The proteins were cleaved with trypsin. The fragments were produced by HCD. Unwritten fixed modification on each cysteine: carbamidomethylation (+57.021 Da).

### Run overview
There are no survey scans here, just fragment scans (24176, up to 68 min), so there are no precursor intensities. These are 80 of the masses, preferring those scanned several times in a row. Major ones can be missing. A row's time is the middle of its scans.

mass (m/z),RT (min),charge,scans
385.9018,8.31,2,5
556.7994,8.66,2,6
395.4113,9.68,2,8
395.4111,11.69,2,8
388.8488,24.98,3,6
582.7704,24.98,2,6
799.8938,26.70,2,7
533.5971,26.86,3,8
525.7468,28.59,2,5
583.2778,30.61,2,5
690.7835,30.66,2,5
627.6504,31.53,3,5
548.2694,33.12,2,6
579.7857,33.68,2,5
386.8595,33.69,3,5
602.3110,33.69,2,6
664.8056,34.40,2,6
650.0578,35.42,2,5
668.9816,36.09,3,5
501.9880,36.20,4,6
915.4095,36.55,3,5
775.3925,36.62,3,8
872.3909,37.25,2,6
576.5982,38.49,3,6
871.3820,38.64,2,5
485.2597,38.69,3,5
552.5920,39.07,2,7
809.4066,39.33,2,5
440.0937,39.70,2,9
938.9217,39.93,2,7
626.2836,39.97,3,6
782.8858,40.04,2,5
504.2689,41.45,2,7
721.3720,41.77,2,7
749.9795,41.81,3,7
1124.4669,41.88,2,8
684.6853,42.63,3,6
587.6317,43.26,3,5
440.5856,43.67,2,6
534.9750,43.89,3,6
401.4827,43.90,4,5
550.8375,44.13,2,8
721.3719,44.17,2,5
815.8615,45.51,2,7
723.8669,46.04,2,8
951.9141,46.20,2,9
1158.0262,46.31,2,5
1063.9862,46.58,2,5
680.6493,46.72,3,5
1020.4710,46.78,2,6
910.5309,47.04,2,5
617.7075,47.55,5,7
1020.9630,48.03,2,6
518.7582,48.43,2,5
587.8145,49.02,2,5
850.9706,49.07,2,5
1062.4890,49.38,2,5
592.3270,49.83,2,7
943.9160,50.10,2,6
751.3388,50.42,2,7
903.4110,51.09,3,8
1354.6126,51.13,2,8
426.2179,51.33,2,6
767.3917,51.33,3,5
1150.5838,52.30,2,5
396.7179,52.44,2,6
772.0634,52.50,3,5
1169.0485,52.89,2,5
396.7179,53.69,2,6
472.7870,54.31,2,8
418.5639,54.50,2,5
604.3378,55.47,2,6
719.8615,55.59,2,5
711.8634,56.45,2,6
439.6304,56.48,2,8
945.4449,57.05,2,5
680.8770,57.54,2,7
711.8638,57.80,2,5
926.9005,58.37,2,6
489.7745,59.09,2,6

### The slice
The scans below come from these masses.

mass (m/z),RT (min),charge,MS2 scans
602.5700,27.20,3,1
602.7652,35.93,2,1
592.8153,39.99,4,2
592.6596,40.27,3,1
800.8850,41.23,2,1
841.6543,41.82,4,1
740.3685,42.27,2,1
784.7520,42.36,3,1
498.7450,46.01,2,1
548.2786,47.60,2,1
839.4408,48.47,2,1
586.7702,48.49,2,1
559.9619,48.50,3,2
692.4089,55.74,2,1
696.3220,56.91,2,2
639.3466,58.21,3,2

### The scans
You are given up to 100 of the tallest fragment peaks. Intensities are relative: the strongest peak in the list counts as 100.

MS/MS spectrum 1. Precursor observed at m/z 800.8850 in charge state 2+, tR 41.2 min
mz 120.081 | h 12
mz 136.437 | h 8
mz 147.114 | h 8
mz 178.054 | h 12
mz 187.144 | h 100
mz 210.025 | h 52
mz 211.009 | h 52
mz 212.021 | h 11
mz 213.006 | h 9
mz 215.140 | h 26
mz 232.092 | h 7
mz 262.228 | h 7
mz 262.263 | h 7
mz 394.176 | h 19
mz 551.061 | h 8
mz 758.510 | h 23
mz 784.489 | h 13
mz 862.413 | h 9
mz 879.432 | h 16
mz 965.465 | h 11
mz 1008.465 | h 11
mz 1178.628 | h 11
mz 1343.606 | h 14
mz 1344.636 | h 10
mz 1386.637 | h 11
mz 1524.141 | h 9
Sequence: TISGSFESLQR(cit)SCK, probability 80%
What each peak is:
120.081	Imm-F
147.114	y1+
187.144	a2+
215.140	b2+
232.092	internal-SGS
394.176	y3+
862.413	y7-NH3+
879.432	y7+
1008.465	y8+
1386.637	y12+

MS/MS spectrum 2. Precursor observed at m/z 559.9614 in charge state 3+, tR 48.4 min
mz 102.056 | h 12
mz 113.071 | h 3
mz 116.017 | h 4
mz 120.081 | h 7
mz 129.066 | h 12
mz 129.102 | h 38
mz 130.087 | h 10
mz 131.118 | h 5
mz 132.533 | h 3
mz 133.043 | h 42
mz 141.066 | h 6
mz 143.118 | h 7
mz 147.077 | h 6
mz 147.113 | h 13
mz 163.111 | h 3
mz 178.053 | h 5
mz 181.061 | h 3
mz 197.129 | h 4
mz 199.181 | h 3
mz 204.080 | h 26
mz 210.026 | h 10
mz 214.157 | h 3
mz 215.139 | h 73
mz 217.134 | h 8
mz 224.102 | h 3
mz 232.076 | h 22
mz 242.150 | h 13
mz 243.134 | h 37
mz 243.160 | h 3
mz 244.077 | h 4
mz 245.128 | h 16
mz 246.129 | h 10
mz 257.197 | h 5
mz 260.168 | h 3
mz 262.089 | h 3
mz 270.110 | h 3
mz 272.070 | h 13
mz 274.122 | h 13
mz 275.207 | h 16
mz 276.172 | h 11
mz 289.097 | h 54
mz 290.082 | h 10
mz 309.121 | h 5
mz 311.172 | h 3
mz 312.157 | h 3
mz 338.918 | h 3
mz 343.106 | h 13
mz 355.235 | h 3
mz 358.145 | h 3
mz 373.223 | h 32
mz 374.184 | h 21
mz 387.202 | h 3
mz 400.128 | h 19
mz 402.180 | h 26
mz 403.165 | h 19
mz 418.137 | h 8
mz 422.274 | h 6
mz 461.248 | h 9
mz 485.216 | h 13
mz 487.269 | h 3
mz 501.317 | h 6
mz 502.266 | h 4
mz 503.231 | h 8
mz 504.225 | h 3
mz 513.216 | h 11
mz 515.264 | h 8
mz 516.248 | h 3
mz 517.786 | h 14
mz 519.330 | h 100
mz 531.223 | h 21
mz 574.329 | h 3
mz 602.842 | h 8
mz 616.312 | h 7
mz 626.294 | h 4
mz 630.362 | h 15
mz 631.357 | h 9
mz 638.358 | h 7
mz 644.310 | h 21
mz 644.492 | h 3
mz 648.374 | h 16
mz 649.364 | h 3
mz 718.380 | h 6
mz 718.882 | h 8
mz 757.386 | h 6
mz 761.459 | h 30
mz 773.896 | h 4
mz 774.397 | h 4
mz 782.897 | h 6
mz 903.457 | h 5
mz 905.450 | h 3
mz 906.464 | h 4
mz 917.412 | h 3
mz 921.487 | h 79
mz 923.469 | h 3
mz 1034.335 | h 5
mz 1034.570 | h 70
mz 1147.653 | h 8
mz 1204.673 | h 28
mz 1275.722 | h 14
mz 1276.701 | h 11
Sequence: IECAGIICLEPFKK, probability 99%
What each peak is:
102.056	Imm-E
120.081	Imm-F
129.066	internal-AG
129.102	y1-H2O+
130.087	y1-NH3+
133.043	Imm-C(cam)
147.113	y1+
204.080	internal-CA-CO
215.139	a2+
217.134	internal-PF-CO
232.076	internal-CA
242.150	internal-AGI
243.134	b2+
245.128	internal-PF
246.129	internal-IC-CO
257.197	y2-H2O+
260.168	y4++
272.070	internal-EC-H2O
274.122	internal-IC
275.207	y2+
276.172	internal-FK
289.097	internal-CAG
290.082	internal-EC
355.235	internal-AGII
373.223	internal-PFK
402.180	internal-CAGI
403.165	b3+
418.137	internal-ECAG
422.274	y3+
461.248	y7++
501.317	y4-H2O+
502.266	internal-EPFK
503.231	a5+
513.216	b5-H2O+
516.248	internal-ICLE
517.786	y8++
519.330	y4+
531.223	b5+
574.329	y9++
602.842	y10++
616.312	a6+
626.294	b6-H2O+
630.362	y5-H2O+
638.358	y11++
644.310	b6+
648.374	y5+
718.380	y12++
718.882	y12++ isotope
757.386	b7+
761.459	y6+
773.896	y13-H2O++
774.397	y13-NH3++
782.897	y13++
917.412	b8+
921.487	y7+
1034.570	y8+
1147.653	y9+
1204.673	y10+
1275.722	y11+

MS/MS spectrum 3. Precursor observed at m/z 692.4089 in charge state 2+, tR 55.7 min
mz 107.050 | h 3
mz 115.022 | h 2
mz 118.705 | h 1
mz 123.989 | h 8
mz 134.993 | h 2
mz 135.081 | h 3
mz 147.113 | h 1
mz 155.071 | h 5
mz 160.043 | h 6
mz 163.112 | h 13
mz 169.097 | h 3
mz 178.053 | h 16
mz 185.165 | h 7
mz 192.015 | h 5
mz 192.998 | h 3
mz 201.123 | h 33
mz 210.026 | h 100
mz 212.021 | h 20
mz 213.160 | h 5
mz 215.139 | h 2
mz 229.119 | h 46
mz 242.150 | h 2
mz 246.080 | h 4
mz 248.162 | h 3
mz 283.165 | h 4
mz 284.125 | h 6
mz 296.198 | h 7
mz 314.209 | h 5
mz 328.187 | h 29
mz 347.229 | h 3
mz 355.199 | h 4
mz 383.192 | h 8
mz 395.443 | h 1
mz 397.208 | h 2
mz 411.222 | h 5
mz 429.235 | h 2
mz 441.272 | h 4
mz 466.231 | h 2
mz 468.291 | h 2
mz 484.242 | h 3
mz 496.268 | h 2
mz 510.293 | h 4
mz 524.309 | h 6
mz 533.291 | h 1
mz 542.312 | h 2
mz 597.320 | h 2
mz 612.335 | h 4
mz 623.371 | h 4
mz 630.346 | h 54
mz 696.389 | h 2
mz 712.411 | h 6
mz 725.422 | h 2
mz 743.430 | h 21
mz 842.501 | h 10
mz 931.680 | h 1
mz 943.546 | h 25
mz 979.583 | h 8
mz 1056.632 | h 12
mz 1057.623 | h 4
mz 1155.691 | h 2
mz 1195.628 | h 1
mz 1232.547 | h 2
Sequence: DIVITVLPGEVTK, probability 99%
What each peak is:
147.113	y1+
185.165	internal-IV-CO
201.123	a2+
213.160	internal-IV
215.139	internal-IT
229.119	b2+
248.162	y2+
284.125	internal-PGE
296.198	internal-VIT-H2O
314.209	internal-VIT
328.187	b3+
347.229	y3+
383.192	internal-PGEV
397.208	internal-LPGE
441.272	b4+
484.242	internal-PGEVT
524.309	b5-H2O+
533.291	y5+
542.312	b5+
612.335	y6-H2O+
623.371	b6-H2O+
630.346	y6+
725.422	y7-H2O+
743.430	y7+
842.501	y8+
943.546	y9+
1056.632	y10+
1155.691	y11+

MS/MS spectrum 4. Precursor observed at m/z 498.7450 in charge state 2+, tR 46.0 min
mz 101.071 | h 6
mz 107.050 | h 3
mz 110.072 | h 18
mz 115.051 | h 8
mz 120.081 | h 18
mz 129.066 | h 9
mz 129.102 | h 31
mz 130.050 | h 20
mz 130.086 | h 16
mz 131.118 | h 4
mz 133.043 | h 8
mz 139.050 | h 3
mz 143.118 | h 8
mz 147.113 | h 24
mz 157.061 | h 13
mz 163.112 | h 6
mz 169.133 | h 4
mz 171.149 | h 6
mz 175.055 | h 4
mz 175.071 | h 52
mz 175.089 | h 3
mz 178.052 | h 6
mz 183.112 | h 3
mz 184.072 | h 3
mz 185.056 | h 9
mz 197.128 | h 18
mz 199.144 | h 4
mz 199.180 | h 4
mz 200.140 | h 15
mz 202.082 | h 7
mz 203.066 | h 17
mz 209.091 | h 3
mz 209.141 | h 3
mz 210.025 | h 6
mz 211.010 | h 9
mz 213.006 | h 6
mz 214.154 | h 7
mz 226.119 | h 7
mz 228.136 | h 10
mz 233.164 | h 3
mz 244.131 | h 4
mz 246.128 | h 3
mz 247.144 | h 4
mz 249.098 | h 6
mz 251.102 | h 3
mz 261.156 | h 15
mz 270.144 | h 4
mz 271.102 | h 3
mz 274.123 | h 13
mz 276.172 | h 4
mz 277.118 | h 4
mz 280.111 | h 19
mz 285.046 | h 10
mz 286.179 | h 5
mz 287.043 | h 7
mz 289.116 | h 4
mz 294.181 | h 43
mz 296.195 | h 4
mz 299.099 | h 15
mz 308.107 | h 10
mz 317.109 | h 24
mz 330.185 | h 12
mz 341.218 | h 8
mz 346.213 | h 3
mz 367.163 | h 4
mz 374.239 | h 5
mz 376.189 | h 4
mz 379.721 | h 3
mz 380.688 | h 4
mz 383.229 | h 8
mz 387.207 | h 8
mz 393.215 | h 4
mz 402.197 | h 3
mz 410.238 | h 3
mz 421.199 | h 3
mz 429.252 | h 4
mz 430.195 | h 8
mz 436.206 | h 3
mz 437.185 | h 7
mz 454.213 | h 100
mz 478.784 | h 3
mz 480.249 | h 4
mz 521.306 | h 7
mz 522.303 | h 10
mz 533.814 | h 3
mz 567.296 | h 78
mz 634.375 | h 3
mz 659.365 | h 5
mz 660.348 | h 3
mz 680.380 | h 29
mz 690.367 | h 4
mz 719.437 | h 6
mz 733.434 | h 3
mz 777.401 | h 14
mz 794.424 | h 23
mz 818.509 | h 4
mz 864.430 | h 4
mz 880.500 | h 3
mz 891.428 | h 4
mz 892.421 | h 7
Sequence: DSNLICFK, probability 99%
What each peak is:
120.081	Imm-F
129.102	y1-H2O+
130.086	y1-NH3+
133.043	Imm-C(cam)
147.113	y1+
175.071	a2+
184.072	internal-SN-H2O
185.056	b2-H2O+
200.140	internal-NL-CO
202.082	internal-SN
203.066	b2+
228.136	internal-NL
246.128	internal-IC-CO
274.123	internal-IC
276.172	y2-H2O+
280.111	internal-CF-CO
289.116	a3+
294.181	y2+
299.099	b3-H2O+
308.107	internal-CF
317.109	b3+
341.218	internal-NLI
387.207	internal-LIC
402.197	a4+
430.195	b4+
437.185	y3-NH3+
454.213	y3+
567.296	y4+
680.380	y5+
777.401	y6-NH3+
794.424	y6+
864.430	y7-NH3+

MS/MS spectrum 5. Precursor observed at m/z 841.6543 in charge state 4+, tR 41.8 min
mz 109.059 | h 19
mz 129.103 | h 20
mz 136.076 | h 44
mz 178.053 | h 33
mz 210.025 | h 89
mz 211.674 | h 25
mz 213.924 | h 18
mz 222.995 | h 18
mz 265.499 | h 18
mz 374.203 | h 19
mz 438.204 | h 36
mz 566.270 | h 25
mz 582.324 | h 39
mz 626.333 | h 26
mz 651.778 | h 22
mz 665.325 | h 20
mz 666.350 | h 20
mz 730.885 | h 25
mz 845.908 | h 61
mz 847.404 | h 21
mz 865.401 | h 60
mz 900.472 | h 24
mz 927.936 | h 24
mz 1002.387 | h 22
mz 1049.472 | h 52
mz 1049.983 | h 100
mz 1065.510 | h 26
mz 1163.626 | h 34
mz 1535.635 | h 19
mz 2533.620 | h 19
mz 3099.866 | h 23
Sequence: KVEPKPQEVQPAEDDYEDLSTVEAVQSM(ox)GK with an M+1 precursor, probability 90%
What each peak is:
129.103	y1-H2O+
136.076	Imm-Y
374.203	y4-CH4SO+
438.204	y4+
566.270	y5+
582.324	b10++
665.325	y6+
730.885	b13++
845.908	b15++
847.404	y8-H2O+
865.401	y8+
900.472	y9-CH4SO+
1049.472	b18++
1065.510	y10+
1163.626	b10+

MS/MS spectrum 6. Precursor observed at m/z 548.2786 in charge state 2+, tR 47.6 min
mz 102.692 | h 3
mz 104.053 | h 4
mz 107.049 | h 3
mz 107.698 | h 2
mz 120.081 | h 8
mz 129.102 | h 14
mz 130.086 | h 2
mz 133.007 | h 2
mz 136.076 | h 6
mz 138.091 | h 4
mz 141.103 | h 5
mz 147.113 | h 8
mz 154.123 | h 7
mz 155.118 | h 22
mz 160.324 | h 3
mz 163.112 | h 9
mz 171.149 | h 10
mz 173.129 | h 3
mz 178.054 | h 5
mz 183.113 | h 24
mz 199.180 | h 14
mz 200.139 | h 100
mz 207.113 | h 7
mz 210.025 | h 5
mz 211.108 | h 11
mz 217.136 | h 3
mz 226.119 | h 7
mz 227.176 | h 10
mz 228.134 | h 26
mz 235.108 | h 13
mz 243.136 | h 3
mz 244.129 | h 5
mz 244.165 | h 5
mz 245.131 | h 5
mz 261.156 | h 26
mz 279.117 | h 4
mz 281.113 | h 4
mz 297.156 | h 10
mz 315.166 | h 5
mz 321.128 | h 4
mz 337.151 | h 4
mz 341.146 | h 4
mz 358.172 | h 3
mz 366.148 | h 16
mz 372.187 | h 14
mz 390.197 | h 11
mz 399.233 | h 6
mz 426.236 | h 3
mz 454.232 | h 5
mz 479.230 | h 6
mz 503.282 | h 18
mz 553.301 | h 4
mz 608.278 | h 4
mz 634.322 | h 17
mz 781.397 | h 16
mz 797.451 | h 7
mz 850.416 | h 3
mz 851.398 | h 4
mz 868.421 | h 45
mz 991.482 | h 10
Sequence: NLSFMLENK, probability 99%
What each peak is:
104.053	Imm-M
120.081	Imm-F
129.102	y1-H2O+
130.086	y1-NH3+
147.113	y1+
200.139	a2+
207.113	internal-SF-CO
211.108	b2-NH3+
217.136	internal-ML-CO
228.134	b2+
235.108	internal-SF
243.136	y4-H2O++
244.129	y2-NH3+
245.131	internal-ML
261.156	y2+
279.117	internal-FM
297.156	b3-H2O+
315.166	b3+
366.148	internal-SFM
372.187	y3-H2O+
390.197	y3+
479.230	internal-LSFM
503.282	y4+
634.322	y5+
781.397	y6+
850.416	y7-H2O+
851.398	y7-NH3+
868.421	y7+

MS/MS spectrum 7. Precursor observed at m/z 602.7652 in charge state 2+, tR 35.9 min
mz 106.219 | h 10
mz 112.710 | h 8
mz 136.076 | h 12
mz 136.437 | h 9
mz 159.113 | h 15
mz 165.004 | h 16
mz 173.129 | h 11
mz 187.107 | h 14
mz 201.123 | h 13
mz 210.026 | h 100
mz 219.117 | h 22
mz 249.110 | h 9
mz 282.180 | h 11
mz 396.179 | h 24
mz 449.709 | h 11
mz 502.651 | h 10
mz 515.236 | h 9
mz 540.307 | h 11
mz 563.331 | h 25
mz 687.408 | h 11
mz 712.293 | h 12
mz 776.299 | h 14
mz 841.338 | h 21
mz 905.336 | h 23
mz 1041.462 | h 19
Sequence: VSLEDM(ox)YM(ox)GK, probability 90%
What each peak is:
136.076	Imm-Y
159.113	a2+
187.107	b2+
282.180	b3-H2O+
712.293	y6-CH4SO+
776.299	y6+
841.338	y7-CH4SO+
905.336	y7+
1041.462	y9-CH4SO+

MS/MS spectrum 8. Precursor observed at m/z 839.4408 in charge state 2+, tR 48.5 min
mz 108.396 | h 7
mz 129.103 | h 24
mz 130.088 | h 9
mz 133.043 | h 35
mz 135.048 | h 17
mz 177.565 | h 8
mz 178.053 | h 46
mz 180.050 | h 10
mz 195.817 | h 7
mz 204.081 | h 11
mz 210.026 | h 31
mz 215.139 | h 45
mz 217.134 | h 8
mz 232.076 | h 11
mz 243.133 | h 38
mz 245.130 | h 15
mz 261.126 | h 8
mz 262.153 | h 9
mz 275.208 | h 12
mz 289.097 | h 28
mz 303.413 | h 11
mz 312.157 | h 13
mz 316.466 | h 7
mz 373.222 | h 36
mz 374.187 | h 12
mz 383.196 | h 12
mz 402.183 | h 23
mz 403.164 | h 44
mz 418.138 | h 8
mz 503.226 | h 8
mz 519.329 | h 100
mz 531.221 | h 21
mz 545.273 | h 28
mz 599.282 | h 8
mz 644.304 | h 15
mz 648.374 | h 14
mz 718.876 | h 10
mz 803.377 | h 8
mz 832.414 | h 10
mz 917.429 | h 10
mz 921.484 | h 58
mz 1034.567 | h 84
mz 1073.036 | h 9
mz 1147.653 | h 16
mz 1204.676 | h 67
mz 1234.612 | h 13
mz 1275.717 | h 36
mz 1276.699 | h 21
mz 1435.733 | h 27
The same neutral mass as scan 2, at another charge and at about the same time. Shared peaks include scan 2's y2+, y4+, y5+, y7+, y8+, y9+, y10+ and y11+.
Sequence: IECAGIICLEPFKK, probability 99%
What each peak is:
129.103	y1-H2O+
130.088	y1-NH3+
133.043	Imm-C(cam)
204.081	internal-CA-CO
215.139	a2+
217.134	internal-PF-CO
232.076	internal-CA
243.133	b2+
245.130	internal-PF
275.208	y2+
289.097	internal-CAG
373.222	internal-PFK
402.183	internal-CAGI
403.164	b3+
418.138	internal-ECAG
503.226	a5+
519.329	y4+
531.221	b5+
644.304	b6+
648.374	y5+
917.429	b8+
921.484	y7+
1034.567	y8+
1147.653	y9+
1204.676	y10+
1275.717	y11+
1435.733	y12+

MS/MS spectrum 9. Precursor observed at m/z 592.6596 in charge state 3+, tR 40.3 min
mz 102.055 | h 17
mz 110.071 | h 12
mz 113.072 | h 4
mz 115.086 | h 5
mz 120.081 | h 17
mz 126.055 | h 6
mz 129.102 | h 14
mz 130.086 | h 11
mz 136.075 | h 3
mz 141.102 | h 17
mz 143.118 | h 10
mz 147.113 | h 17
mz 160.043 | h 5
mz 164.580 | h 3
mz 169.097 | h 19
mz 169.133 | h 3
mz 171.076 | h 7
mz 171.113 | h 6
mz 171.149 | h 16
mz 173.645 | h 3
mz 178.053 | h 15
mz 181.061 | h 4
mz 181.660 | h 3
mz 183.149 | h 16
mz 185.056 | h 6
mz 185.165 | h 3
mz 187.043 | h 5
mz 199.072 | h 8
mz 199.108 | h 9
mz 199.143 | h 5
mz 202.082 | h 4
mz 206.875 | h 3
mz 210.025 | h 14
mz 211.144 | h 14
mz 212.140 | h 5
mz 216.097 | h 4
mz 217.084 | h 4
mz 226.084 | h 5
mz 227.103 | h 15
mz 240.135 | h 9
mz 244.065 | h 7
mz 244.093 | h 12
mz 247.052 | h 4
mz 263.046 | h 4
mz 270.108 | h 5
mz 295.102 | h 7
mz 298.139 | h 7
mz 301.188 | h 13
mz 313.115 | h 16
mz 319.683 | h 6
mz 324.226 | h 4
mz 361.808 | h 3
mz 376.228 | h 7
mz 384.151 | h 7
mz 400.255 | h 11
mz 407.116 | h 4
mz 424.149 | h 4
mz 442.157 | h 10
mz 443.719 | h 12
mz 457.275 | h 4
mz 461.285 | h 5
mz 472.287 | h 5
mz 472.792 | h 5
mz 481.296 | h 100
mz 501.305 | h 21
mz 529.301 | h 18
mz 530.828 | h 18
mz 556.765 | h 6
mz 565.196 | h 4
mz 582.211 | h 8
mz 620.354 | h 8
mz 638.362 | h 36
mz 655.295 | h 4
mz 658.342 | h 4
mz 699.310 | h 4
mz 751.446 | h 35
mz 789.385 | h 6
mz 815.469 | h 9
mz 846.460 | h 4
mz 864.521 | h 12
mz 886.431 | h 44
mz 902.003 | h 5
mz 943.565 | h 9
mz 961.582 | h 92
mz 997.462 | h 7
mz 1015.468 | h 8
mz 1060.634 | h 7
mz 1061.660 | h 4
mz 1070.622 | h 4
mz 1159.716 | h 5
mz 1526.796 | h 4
Sequence: ESN(deam)ERVVPIIHTGPVK, probability 45%; or ESNERVVPIIHTGPVK with an M+1 precursor, probability 45%
The 1 Da shift has two readings: isotope or deamidation.
What each peak is, taking the likeliest candidate:
102.055	a1+
110.071	Imm-H
129.102	y1-H2O+
130.086	y1-NH3+
147.113	y1+
171.149	internal-VV-CO
183.149	internal-PI-CO
199.072	b2-H2O+
199.143	internal-VV
211.144	internal-PI
217.084	b2+
319.683	y6++
324.226	internal-PII
376.228	y7++
400.255	y4+
461.285	internal-PIIH
472.287	y9-H2O++
472.792	y9-H2O++ isotope
481.296	y9++
501.305	y5+
530.828	y10++
620.354	y6-H2O+
638.362	y6+
751.446	y7+
864.521	y8+
943.565	y9-H2O+
961.582	y9+
1159.716	y11+

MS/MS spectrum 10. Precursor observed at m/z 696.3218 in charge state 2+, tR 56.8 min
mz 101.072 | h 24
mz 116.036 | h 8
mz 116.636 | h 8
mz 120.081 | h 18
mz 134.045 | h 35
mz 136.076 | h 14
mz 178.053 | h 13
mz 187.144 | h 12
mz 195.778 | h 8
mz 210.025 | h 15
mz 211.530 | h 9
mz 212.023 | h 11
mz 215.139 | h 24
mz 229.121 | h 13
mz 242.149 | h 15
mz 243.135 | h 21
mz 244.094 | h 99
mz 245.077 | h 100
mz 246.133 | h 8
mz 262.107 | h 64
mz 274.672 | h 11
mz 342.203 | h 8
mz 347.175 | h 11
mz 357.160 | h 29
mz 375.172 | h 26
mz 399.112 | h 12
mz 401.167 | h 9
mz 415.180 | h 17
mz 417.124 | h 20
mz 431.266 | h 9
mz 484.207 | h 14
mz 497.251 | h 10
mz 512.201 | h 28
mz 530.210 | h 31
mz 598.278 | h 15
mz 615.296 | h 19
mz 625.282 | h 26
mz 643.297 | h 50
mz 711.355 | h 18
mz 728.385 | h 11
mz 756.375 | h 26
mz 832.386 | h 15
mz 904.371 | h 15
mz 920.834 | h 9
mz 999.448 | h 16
Sequence: LEGDDLICTIQD, probability 99%
What each peak is:
101.072	Imm-Q
116.036	y1-H2O+
134.045	y1+
215.139	a2+
229.121	internal-DL
242.149	internal-IQ
243.135	b2+
244.094	y2-H2O+
245.077	y2-NH3+
262.107	y2+
342.203	internal-DLI
357.160	internal-ICT-H2O
375.172	internal-ICT
401.167	internal-GDDL
415.180	b4+
417.124	internal-EGDD
512.201	b5-H2O+
530.210	b5+
615.296	a6+
625.282	b6-H2O+
643.297	b6+
728.385	a7+
756.375	b7+
999.448	b9-H2O+

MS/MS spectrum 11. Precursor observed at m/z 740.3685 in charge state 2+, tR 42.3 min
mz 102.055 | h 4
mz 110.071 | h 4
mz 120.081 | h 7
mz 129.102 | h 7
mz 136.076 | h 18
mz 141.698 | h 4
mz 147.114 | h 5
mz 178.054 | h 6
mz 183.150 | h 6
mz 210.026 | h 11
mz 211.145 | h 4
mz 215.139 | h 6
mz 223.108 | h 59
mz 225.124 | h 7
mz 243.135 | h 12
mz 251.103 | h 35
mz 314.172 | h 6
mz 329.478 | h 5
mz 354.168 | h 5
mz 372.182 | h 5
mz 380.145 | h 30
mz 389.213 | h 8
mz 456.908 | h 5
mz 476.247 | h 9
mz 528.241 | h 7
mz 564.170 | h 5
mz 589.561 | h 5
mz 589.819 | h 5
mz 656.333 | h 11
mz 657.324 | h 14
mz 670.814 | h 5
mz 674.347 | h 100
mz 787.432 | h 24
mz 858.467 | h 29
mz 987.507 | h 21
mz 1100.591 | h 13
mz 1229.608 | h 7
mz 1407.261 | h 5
Sequence: SYELEALPTSNQK, probability 99%
What each peak is:
102.055	Imm-E
129.102	y1-H2O+
136.076	Imm-Y
147.114	y1+
183.150	internal-LP-CO
211.145	internal-LP
215.139	internal-EL-CO
223.108	a2+
225.124	internal-EL-H2O
243.135	internal-EL
251.103	b2+
314.172	internal-LEA
380.145	b3+
389.213	y3+
476.247	y4+
528.241	internal-PTSNQ
656.333	y6-H2O+
657.324	y6-NH3+
674.347	y6+
787.432	y7+
858.467	y8+
987.507	y9+
1100.591	y10+

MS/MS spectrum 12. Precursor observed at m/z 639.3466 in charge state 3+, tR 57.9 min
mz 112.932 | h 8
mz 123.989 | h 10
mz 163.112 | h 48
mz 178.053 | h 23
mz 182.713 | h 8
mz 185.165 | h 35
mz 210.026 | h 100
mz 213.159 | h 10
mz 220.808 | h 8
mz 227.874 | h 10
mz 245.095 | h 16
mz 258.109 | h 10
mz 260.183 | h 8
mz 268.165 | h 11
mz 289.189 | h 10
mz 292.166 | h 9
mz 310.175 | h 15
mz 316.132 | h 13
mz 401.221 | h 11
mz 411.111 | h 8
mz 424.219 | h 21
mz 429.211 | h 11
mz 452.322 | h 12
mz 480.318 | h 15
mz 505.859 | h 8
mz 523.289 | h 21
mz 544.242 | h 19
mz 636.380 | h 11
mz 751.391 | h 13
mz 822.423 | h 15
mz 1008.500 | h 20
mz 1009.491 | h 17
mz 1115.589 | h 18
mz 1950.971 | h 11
Sequence: LVGPIPM(ox)AIDAADIVNYK, probability 99%
What each peak is:
185.165	a2+
213.159	b2+
258.109	internal-DAA
268.165	internal-GPI
292.166	y2-H2O+
310.175	y2+
316.132	internal-PM(ox)A
424.219	y3+
452.322	a5+
480.318	b5+
523.289	y4+
544.242	internal-PM(ox)AID
636.380	y5+
751.391	y6+
822.423	y7+
1008.500	y9+

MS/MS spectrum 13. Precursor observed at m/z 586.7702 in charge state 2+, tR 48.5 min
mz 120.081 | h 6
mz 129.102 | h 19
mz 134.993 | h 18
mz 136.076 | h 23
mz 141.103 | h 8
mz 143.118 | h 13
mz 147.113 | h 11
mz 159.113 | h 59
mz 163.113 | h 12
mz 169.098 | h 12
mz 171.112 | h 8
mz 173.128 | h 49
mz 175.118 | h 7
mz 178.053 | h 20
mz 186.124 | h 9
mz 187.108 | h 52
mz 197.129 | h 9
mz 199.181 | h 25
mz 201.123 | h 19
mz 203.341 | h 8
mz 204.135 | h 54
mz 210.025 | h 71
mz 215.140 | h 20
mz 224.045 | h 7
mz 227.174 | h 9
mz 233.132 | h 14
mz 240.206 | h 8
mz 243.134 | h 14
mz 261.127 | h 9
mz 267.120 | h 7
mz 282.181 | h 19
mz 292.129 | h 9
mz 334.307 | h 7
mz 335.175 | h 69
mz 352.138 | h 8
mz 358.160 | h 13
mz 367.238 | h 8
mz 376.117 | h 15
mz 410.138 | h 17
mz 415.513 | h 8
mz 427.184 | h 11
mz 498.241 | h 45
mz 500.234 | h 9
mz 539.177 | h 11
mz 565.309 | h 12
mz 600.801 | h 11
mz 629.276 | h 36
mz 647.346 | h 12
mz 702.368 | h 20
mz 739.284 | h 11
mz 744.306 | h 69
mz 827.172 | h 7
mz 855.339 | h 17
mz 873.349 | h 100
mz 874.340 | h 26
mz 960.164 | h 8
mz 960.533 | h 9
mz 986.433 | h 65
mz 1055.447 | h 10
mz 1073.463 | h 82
Against scan 7, the neutral mass is about 31.99 Da lighter. The peaks in common include scan 7's b2+. Shifted by that mass: that scan's y6+ to 744.306, y7+ to 873.349.
Sequence: VSLEDMYMGK, probability 99%
What each peak is:
129.102	y1-H2O+
136.076	Imm-Y
147.113	y1+
159.113	a2+
169.098	b2-H2O+
173.128	internal-SL-CO
186.124	y2-H2O+
187.108	b2+
201.123	internal-SL
204.135	y2+
215.140	internal-LE-CO
243.134	internal-LE
282.181	b3-H2O+
335.175	y3+
358.160	internal-LED
376.117	internal-EDM
410.138	internal-DMY
498.241	y4+
539.177	internal-EDMY
629.276	y5+
744.306	y6+
855.339	y7-H2O+
873.349	y7+
986.433	y8+
1055.447	y9-H2O+
1073.463	y9+

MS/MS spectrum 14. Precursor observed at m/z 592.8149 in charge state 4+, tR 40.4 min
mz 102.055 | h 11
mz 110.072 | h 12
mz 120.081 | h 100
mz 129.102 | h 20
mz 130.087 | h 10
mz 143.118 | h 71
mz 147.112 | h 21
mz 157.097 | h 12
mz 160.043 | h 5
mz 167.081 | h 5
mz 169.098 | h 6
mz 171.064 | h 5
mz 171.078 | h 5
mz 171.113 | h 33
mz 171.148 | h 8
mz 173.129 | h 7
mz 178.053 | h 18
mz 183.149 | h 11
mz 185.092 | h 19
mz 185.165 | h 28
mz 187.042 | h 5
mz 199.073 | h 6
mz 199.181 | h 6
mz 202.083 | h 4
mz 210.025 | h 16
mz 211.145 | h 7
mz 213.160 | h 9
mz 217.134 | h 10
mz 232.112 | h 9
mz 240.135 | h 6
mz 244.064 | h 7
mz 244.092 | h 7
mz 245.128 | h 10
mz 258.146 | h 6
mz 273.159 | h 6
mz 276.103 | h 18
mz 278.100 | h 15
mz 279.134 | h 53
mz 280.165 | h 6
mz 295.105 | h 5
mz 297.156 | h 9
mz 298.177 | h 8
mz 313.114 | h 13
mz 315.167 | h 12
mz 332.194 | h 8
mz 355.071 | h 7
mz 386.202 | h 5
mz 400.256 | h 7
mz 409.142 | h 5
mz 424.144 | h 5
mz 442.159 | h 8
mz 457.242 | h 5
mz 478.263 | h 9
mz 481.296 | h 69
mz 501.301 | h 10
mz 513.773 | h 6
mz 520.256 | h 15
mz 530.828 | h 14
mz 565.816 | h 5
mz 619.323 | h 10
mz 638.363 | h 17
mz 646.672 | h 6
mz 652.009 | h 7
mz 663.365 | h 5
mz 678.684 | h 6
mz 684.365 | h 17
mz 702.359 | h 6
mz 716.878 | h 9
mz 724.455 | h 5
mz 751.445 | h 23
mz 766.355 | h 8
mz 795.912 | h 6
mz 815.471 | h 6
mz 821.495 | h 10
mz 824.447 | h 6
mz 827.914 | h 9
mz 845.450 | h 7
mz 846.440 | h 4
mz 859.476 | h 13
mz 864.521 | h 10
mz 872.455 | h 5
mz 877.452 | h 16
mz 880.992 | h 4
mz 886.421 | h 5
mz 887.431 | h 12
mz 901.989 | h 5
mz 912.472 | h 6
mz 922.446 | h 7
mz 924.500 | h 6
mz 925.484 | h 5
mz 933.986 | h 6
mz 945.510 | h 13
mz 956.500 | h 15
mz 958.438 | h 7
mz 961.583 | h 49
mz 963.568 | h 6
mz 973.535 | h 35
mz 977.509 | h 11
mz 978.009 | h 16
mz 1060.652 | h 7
Sequence: AVFPSIVGR(cit)PRHQGVM(ox)VGMGQK, probability 45%; or AVFPSIVGRPR(cit)HQGVM(ox)VGMGQK, probability 40%; or AVFPSIVGRPRHQ(deam)GVM(ox)VGMGQK, probability 10%
The peaks do not settle the modification site.
What each peak is, taking the likeliest candidate:
110.072	Imm-H
120.081	Imm-F
129.102	y1-H2O+
130.087	y1-NH3+
143.118	a2+
147.112	y1+
171.113	b2+
258.146	y2-NH3+
280.165	internal-PSI-H2O
298.177	internal-PSI
315.167	y3-NH3+
332.194	y3+
520.256	y5+
619.323	y6+
652.009	y18+++
684.365	y19+++
702.359	y7-CH4SO+
766.355	y7+
827.914	y15++
845.450	y16-CH4SO++
877.452	y16++
901.989	y17-CH4SO++
922.446	y9+
925.484	y17-NH3++
933.986	y17++
945.510	y18-CH4SO++
977.509	y18++
978.009	y18++ isotope

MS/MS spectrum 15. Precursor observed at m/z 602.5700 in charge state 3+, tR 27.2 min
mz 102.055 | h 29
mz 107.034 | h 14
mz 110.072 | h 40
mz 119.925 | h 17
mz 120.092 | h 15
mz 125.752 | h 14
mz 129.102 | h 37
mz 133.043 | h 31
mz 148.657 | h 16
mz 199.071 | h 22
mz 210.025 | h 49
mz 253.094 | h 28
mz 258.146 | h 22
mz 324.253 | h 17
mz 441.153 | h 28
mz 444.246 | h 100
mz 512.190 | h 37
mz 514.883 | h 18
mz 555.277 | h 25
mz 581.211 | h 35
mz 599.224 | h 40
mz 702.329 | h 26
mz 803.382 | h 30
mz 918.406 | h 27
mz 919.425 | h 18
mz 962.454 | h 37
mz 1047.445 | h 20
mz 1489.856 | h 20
Sequence: HDMGASCEDTEEPAEK, probability 99%
What each peak is:
102.055	Imm-E
110.072	Imm-H
129.102	y1-H2O+
133.043	Imm-C(cam)
253.094	b2+
258.146	y2-H2O+
441.153	b4+
444.246	y4+
512.190	b5+
555.277	y5-H2O+
581.211	b6-H2O+
599.224	b6+
702.329	y6+
803.382	y7+
918.406	y8+
1047.445	y9+

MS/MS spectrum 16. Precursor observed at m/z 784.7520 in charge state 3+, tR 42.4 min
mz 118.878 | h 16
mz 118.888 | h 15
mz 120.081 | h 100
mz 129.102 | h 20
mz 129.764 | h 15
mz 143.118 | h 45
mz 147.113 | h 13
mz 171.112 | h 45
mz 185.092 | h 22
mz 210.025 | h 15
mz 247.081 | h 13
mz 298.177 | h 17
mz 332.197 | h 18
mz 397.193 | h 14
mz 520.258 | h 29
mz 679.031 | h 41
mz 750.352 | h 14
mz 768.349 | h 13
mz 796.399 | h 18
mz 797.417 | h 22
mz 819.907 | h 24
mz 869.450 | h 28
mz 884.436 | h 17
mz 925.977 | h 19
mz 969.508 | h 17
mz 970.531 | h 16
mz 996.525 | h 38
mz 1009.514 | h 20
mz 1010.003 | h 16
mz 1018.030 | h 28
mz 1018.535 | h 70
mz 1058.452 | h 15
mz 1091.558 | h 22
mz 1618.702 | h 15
Sequence: AVFPSIVGR(cit)PRHQGVMVGMGQK, probability 50%; or AVFPSIVGRPRHQ(deam)GVMVGMGQK, probability 20%; or AVFPSIVGRPR(cit)HQGVMVGMGQK, probability 20%
The peaks do not settle the modification site.
What each peak is, taking the likeliest candidate:
120.081	Imm-F
129.102	y1-H2O+
143.118	a2+
147.113	y1+
171.112	b2+
185.092	internal-PS
298.177	internal-PSI
332.197	y3+
520.258	y5+
750.352	y7+
819.907	y15++
869.450	y16++
969.508	y18++
1009.514	y19-NH3++
1018.030	y19++
1091.558	y20++

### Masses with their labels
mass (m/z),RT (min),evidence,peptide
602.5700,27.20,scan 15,HDMGASCEDTEEPAEK
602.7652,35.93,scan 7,VSLEDM(ox)YM(ox)GK
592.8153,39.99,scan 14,AVFPSIVGR(cit)PRHQGVM(ox)VGMGQK (site uncertain)
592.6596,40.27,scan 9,ESN(deam)ERVVPIIHTGPVK (uncertain)
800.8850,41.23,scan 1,TISGSFESLQR(cit)SCK (uncertain)
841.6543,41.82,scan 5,KVEPKPQEVQPAEDDYEDLSTVEAVQSM(ox)GK with an M+1 precursor
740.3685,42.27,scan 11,SYELEALPTSNQK
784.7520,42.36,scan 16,AVFPSIVGR(cit)PRHQGVMVGMGQK (site uncertain)
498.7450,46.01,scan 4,DSNLICFK
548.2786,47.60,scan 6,NLSFMLENK
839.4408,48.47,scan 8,IECAGIICLEPFKK
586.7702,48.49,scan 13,VSLEDMYMGK
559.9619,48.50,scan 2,IECAGIICLEPFKK
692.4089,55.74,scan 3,DIVITVLPGEVTK
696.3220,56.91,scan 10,LEGDDLICTIQD
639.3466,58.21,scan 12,LVGPIPM(ox)AIDAADIVNYK